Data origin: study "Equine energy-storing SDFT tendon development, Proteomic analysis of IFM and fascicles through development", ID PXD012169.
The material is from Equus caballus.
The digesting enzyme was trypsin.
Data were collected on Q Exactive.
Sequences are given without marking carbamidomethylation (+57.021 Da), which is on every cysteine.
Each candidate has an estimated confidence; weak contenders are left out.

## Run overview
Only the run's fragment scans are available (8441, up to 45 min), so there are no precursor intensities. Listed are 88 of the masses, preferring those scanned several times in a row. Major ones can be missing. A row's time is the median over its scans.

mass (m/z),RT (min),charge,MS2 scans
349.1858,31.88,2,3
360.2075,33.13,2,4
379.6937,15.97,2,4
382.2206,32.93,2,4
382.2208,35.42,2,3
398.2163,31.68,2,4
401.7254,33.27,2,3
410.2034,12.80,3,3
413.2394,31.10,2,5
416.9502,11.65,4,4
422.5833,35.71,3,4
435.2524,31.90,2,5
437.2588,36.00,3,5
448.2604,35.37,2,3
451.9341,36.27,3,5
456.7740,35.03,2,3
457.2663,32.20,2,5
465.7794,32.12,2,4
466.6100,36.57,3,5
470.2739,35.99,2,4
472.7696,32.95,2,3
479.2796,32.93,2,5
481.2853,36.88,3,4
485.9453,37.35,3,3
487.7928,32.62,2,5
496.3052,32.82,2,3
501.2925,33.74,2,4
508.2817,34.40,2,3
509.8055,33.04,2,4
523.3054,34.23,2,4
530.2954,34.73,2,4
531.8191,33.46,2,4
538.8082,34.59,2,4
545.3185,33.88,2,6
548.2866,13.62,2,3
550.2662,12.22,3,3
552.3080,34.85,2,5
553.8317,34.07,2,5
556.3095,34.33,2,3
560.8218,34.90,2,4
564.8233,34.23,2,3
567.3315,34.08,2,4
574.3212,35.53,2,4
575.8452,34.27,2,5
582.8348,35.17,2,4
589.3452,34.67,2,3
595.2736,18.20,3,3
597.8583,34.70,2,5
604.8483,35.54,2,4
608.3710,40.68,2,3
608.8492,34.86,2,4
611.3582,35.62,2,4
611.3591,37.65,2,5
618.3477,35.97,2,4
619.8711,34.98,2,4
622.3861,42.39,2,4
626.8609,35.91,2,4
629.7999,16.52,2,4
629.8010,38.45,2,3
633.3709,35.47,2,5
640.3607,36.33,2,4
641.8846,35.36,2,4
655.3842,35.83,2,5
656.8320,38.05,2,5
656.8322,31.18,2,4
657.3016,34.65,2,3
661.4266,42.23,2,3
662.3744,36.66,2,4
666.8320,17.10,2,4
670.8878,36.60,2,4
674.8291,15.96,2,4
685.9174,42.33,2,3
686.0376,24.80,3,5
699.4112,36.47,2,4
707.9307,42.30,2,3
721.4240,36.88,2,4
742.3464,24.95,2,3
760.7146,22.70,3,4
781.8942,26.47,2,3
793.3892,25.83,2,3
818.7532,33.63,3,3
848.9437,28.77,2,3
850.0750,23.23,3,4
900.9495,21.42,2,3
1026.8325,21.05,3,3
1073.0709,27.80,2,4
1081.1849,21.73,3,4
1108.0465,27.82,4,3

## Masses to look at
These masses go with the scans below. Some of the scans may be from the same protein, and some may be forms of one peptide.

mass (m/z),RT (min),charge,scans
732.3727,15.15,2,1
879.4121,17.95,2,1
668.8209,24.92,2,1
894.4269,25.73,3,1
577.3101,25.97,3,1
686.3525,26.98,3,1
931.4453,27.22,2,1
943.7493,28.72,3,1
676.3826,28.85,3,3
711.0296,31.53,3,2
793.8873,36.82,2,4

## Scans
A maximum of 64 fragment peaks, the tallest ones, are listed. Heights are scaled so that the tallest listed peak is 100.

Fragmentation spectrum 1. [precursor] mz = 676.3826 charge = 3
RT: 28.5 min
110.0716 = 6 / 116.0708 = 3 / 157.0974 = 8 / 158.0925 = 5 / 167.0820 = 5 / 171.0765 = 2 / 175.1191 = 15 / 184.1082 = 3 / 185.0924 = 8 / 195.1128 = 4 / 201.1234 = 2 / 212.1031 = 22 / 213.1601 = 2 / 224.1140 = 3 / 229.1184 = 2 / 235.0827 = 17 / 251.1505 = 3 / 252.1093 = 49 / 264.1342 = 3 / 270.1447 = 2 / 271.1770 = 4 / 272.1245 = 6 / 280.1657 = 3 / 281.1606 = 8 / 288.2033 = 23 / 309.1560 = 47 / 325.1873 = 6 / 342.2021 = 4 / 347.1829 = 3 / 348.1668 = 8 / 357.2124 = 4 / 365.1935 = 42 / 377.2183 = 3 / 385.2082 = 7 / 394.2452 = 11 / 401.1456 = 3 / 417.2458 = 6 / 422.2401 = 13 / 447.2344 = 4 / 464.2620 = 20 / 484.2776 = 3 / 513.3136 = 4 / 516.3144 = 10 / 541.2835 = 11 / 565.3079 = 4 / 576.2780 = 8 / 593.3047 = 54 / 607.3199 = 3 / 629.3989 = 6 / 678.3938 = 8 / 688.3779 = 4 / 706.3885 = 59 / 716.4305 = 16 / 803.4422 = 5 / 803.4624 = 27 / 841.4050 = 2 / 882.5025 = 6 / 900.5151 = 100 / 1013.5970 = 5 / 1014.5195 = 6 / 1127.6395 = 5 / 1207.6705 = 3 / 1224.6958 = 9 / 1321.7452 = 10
First choice: NHLVEIPPNLPSSLVELR (0.99)
Source protein: Biglycan (BGN, O46403)
What each peak is:
imm H: 110.0716
int(PS-CO): 157.0974
y1-NH3: 158.0925
int(PS-H2O): 167.0820
y1: 175.1191
int(PN-CO): 184.1082
int(PS): 185.0924
int(PP): 195.1128
int(SL): 201.1234
int(PN): 212.1031
int(LV): 213.1601
a2: 224.1140
int(VE): 229.1184
b2-NH3: 235.0827
int(HL): 251.1505
b2: 252.1093
y2-NH3: 271.1770
int(PSS): 272.1245
y2: 288.2033
int(PPN): 309.1560
int(PNL): 325.1873
int(LVE): 342.2021
b3-H2O: 347.1829
b3-NH3: 348.1668
b3: 365.1935
int(LPSS): 385.2082
y3: 417.2458
int(IPPN): 422.2401
b4-NH3: 447.2344
b4: 464.2620
int(PSSLV): 484.2776
y4: 516.3144
a5: 565.3079
b5-NH3: 576.2780
b5: 593.3047
y5: 629.3989
a6: 678.3938
b6-H2O: 688.3779
b6: 706.3885
y6: 716.4305
b7: 803.4422
y7: 803.4624
y8-H2O: 882.5025
y8: 900.5151
y9: 1013.5970
y12: 1321.7452

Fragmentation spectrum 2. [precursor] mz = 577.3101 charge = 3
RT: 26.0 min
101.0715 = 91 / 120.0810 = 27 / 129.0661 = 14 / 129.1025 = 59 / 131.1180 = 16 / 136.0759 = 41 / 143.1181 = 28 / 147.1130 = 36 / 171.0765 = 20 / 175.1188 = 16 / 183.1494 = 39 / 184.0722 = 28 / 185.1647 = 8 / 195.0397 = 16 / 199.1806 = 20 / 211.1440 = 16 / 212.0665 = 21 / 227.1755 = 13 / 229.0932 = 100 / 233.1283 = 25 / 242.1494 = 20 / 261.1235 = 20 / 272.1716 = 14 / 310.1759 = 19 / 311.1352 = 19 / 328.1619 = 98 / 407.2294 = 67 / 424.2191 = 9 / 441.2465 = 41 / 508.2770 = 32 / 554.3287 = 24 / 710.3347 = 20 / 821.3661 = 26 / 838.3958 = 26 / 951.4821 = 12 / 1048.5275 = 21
First choice: NNVILQPLQSDTPYK (0.99)
Source protein: Collagen alpha-1(XII) chain (COL12A1, A0A3Q2HPX3)
What each peak is:
imm Q: 101.0715
y1-H2O: 129.1025
imm Y: 136.0759
y1: 147.1130
int(PL-CO): 183.1494
int(IL-CO): 199.1806
int(PL): 211.1440
b2-NH3: 212.0665
int(IL): 227.1755
b2: 229.0932
int(PY-CO): 233.1283
int(LQ): 242.1494
int(PY): 261.1235
y2: 310.1759
b3-NH3: 311.1352
b3: 328.1619
y3: 407.2294
b4-NH3: 424.2191
b4: 441.2465
y4: 508.2770
b5: 554.3287
y6: 710.3347
y7-NH3: 821.3661
y7: 838.3958
y8: 951.4821
y9: 1048.5275

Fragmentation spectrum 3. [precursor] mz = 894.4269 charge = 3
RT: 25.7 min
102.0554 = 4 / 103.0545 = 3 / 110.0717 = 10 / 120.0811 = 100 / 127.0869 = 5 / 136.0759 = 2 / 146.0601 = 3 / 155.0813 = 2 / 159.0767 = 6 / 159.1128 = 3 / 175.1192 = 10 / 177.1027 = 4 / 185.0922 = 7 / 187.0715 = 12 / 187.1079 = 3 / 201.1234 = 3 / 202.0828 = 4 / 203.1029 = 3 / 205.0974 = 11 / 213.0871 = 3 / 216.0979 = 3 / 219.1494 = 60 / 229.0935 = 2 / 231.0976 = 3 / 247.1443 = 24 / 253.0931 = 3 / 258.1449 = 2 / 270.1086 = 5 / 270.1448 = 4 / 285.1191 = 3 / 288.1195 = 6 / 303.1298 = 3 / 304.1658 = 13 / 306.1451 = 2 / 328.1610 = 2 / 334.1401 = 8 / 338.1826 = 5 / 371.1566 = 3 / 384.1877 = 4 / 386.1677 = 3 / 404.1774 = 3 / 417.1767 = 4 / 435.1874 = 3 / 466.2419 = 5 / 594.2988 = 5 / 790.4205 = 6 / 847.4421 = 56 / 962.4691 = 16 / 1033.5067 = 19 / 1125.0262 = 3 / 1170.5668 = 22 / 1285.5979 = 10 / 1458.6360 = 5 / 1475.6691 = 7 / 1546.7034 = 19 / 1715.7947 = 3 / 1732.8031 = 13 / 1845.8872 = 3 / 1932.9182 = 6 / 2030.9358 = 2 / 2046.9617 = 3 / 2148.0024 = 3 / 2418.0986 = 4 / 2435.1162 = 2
First choice: VFGETTNSLSVAW[Trp->Kynurenin]DHADGPVQQYR (0.90)
Source protein: Collagen alpha-1(XII) chain (COL12A1, A0A3Q2HPX3)
What each peak is:
imm E: 102.0554
imm H: 110.0717
imm F: 120.0811
int(GP-CO): 127.0869
imm Y: 136.0759
int(GP): 155.0813
int(GE-CO): 159.0767
int(SV-CO): 159.1128
y1: 175.1192
int(FG-CO): 177.1027
int(TT-H2O): 185.0922
int(GE): 187.0715
int(SV): 187.1079
int(SL): 201.1234
int(NS): 202.0828
int(TT): 203.1029
int(FG): 205.0974
int(ET-H2O): 213.0871
int(TN): 216.0979
a2: 219.1494
int(ET): 231.0976
b2: 247.1443
int(DH): 253.0931
int(SVA): 258.1449
int(DGP): 270.1086
int(TNS-H2O): 285.1191
int(GET): 288.1195
int(TNS): 303.1298
b3: 304.1658
int(FGE): 334.1401
y2: 338.1826
int(TTNS): 404.1774
int(FGET): 435.1874
y3: 466.2419
y4: 594.2988
y6: 790.4205
y7: 847.4421
y8: 962.4691
y9: 1033.5067
y20 2+: 1125.0262
y10: 1170.5668
y11: 1285.5979
y12-NH3: 1458.6360
y12: 1475.6691
y13: 1546.7034
y15: 1732.8031
y16: 1845.8872
y17: 1932.9182
y18: 2046.9617
y19: 2148.0024
y22-NH3: 2418.0986
y22: 2435.1162

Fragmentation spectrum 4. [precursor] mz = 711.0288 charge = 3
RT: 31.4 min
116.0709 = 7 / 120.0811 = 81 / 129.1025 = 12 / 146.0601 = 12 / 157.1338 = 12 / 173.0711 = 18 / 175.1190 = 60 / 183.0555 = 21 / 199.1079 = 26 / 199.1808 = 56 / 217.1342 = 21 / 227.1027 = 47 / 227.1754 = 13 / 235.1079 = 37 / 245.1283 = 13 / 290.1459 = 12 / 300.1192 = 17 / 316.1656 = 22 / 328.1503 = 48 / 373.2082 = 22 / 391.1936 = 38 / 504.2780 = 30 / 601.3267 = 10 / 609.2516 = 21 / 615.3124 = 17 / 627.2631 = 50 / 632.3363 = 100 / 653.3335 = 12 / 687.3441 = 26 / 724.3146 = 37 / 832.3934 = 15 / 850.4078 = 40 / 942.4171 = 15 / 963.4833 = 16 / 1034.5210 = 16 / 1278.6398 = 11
First choice: LLPETPSDPFAIW[Dioxidation]QITDR (0.90)
Source protein: Collagen alpha-1(XII) chain (COL12A1, A0A3Q2HPX3)
What each peak is:
imm F: 120.0811
y1: 175.1190
int(TP): 199.1079
a2: 199.1808
int(PF-CO): 217.1342
int(PE): 227.1027
b2: 227.1754
int(PF): 245.1283
y2: 290.1459
int(PSD): 300.1192
int(PFA): 316.1656
int(PET): 328.1503
y3: 391.1936
y4: 504.2780
y5-NH3: 615.3124
int(PETPSD): 627.2631
y5: 632.3363
y6-H2O: 832.3934
y6: 850.4078
y7: 963.4833
y8: 1034.5210
y10: 1278.6398

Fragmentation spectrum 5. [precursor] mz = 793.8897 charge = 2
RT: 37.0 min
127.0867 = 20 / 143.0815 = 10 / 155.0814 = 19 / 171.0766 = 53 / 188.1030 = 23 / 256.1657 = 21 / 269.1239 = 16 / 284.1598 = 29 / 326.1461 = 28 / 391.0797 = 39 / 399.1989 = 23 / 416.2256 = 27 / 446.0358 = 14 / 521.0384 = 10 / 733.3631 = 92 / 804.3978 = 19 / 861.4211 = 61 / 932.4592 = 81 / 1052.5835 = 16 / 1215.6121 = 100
First choice: no reliable match

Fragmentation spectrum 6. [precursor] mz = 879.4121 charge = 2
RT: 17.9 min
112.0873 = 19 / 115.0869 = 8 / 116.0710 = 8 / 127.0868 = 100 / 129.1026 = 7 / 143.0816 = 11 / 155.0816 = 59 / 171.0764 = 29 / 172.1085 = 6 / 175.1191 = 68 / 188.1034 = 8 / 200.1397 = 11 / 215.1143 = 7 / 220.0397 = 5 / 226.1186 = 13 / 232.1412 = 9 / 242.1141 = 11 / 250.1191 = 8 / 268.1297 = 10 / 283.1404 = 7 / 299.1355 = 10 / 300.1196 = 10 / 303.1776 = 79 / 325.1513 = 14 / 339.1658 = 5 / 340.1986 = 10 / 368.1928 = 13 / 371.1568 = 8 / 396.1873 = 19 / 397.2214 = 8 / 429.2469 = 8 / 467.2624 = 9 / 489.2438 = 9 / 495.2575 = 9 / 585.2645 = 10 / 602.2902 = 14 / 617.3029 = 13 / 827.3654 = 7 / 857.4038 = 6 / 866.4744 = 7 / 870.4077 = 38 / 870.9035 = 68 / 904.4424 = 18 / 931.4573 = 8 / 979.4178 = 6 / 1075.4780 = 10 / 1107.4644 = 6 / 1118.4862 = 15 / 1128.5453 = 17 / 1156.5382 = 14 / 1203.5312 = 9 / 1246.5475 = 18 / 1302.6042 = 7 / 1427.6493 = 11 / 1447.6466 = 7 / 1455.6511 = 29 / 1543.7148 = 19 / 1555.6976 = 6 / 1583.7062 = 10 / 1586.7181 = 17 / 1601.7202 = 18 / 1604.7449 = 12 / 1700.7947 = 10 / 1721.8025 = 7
First choice: no reliable match

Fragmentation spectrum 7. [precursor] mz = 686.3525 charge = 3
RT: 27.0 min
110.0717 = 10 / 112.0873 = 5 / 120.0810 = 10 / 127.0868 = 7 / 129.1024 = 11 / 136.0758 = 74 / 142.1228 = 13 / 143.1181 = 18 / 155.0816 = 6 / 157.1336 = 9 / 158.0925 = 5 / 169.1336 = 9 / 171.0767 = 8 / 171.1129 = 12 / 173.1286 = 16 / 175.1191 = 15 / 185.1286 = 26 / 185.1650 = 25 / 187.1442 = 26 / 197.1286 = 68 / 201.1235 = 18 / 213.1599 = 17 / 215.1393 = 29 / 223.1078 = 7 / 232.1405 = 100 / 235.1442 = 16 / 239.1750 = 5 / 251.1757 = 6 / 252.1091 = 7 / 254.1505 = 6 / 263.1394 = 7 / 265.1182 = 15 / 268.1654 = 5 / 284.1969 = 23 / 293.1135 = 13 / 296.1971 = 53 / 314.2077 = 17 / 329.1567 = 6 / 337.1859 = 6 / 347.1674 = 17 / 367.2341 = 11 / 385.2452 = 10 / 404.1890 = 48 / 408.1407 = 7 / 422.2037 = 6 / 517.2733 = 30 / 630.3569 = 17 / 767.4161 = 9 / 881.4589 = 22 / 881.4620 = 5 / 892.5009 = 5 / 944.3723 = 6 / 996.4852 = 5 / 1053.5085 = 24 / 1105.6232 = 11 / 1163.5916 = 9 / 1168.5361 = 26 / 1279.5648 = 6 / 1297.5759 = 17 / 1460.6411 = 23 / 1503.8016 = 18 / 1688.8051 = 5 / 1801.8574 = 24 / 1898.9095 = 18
First choice: ITVIAVYEDGDGGHLIGN[Deamidated]GR (0.98)
Source protein: Collagen alpha-1(XII) chain (COL12A1, A0A3Q2HPX3)
What each peak is:
imm H: 110.0717
imm R-NH3: 112.0873
imm Y: 136.0758
int(AV-CO): 143.1181
int(IA-CO): 157.1336
y1-NH3: 158.0925
int(AV): 171.1129
int(TV-CO): 173.1286
y1: 175.1191
int(IA): 185.1286
int(VI-CO): 185.1650
a2: 187.1442
b2-H2O: 197.1286
int(TV): 201.1235
int(VI): 213.1599
b2: 215.1393
y2: 232.1405
int(VY-CO): 235.1442
int(GGH): 252.1091
int(VY): 263.1394
int(YE-CO): 265.1182
int(VIA): 284.1969
int(YE): 293.1135
b3-H2O: 296.1971
b3: 314.2077
y3-H2O: 329.1567
y3: 347.1674
int(TVIA): 385.2452
y4: 404.1890
int(YED): 408.1407
y5: 517.2733
y6: 630.3569
y7: 767.4161
y9: 881.4589
y10: 996.4852
y11: 1053.5085
y12: 1168.5361
y13-H2O: 1279.5648
y13: 1297.5759
y14: 1460.6411

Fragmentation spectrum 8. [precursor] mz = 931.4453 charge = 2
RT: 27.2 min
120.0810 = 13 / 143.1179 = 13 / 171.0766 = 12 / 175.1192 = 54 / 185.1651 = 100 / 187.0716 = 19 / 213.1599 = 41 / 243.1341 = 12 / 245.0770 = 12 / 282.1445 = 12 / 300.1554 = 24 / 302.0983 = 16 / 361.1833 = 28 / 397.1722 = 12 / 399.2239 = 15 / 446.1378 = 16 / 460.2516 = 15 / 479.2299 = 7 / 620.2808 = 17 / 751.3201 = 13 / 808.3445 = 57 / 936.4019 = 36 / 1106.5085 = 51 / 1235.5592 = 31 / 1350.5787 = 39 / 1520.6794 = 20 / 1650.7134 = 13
First choice: VIEGLDEGLQGMCVGER (0.99)
Source protein: peptidylprolyl isomerase (FKBP10, A0A9L0T2S0)
What each peak is:
y1: 175.1192
a2: 185.1651
int(EG): 187.0716
b2: 213.1599
int(IE): 243.1341
int(DE): 245.0770
int(IEG-H2O): 282.1445
int(IEG): 300.1554
int(DEG): 302.0983
y3: 361.1833
b4: 399.2239
y4: 460.2516
y5: 620.2808
y6: 751.3201
y7: 808.3445
y8: 936.4019
y10: 1106.5085
y11: 1235.5592
y12: 1350.5787
y14: 1520.6794

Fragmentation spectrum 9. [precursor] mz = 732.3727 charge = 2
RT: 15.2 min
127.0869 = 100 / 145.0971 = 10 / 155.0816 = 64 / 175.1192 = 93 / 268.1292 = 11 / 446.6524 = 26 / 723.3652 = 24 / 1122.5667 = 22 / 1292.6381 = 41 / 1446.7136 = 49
First choice: GPP[Oxidation]GPP[Oxidation]GRP[Oxidation]GNSGIR (0.35)
Source protein: Collagen alpha-1(XII) chain (COL12A1, A0A3Q2HPX3), if the peptide is right
What each peak is:
a2: 127.0869
b2: 155.0816
y1: 175.1192
b3: 268.1292
prec-H2O 2+: 723.3652
y11-NH3: 1122.5667
y13-NH3: 1292.6381

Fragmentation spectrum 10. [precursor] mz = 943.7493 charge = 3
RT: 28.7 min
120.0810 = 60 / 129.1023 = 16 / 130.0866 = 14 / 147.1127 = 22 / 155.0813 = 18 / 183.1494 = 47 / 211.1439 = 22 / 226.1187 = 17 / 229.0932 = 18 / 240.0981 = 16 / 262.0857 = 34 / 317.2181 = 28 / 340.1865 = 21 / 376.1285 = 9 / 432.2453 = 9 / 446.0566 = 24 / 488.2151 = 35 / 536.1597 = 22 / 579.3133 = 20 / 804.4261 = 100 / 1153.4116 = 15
First choice: NM[Oxidation]NCIEM[Oxidation]GGNPLENSGFQPGAFDGLK (0.90)
Source protein: Biglycan (BGN, O46403)
What each peak is:
imm F: 120.0810
y1-H2O: 129.1023
y1-NH3: 130.0866
y1: 147.1127
int(PG): 155.0813
int(PL-CO): 183.1494
int(PL): 211.1439
int(QP): 226.1187
int(GGN): 229.0932
b2: 262.0857
y3: 317.2181
int(PLE): 340.1865
b3: 376.1285
y4: 432.2453
int(PGAFD): 488.2151
b4: 536.1597
y5: 579.3133
y8: 804.4261
b10: 1153.4116

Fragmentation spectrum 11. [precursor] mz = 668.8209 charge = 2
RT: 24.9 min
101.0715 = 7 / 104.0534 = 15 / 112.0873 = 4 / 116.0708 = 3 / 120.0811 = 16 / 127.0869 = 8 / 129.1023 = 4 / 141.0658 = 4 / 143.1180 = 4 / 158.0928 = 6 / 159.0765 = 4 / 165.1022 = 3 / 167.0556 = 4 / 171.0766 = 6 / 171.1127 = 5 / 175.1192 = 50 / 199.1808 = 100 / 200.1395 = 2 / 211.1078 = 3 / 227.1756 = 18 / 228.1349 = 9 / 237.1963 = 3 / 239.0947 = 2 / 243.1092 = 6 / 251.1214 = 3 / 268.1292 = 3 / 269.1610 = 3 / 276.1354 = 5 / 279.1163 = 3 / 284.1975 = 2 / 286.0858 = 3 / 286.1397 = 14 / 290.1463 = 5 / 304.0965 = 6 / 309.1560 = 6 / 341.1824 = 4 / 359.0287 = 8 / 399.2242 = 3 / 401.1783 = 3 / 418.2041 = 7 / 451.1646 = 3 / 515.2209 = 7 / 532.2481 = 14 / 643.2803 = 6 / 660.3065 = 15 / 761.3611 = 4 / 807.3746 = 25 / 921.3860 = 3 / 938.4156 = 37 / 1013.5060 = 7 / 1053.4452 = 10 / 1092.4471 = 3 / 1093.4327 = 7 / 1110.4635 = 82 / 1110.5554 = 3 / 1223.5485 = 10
First choice: IIGDMFQNQDR (0.99)
Source protein: peptidylprolyl isomerase (FKBP10, A0A9L0T2S0)
What each peak is:
imm Q: 101.0715
imm M: 104.0534
imm R-NH3: 112.0873
imm F: 120.0811
int(IG-CO): 143.1180
y1-NH3: 158.0928
int(IG): 171.1127
y1: 175.1192
a2: 199.1808
b2: 227.1756
int(QN): 243.1092
int(MF-CO): 251.1214
int(FQ): 276.1354
int(MF): 279.1163
b3: 284.1975
int(IGD): 286.1397
y2: 290.1463
int(GDM): 304.0965
b4: 399.2242
y3-NH3: 401.1783
y3: 418.2041
int(GDMF): 451.1646
y4-NH3: 515.2209
y4: 532.2481
y5-NH3: 643.2803
y5: 660.3065
y6: 807.3746
y7-NH3: 921.3860
y7: 938.4156
y8: 1053.4452
y9-H2O: 1092.4471
y9-NH3: 1093.4327
y9: 1110.4635
y10: 1223.5485

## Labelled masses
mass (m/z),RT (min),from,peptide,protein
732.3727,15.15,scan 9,GPP[Oxidation]GPP[Oxidation]GRP[Oxidation]GNSGIR (only a guess),"COL12A1, if the peptide is right"
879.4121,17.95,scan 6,unlabelled,-
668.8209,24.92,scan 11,IIGDMFQNQDR,FKBP10
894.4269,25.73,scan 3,VFGETTNSLSVAW[Trp->Kynurenin]DHADGPVQQYR,COL12A1
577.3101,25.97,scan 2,NNVILQPLQSDTPYK,COL12A1
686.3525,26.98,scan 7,ITVIAVYEDGDGGHLIGN[Deamidated]GR,COL12A1
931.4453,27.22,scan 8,VIEGLDEGLQGMCVGER,FKBP10
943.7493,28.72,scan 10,NM[Oxidation]NCIEM[Oxidation]GGNPLENSGFQPGAFDGLK,BGN
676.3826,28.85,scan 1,NHLVEIPPNLPSSLVELR,BGN
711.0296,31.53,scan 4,LLPETPSDPFAIW[Dioxidation]QITDR,COL12A1
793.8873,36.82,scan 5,unlabelled,-

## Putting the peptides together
- Scans 1 and 10: 2 peptides of Biglycan (BGN, O46403). These scans cover residues 152-169 and 188-213 of its 372 residues.
- Scans 2, 3, 4 and 7: 4 peptides of Collagen alpha-1(XII) chain (COL12A1, A0A3Q2HPX3). These scans cover residues 2035-2058, 2080-2114 and 2587-2604 of its 3120 residues. Scan 9 may belong here too.
- Scans 8 and 11: 2 peptides of peptidylprolyl isomerase (FKBP10, A0A9L0T2S0). These scans cover residues 396-412 and 507-517 of its 543 residues.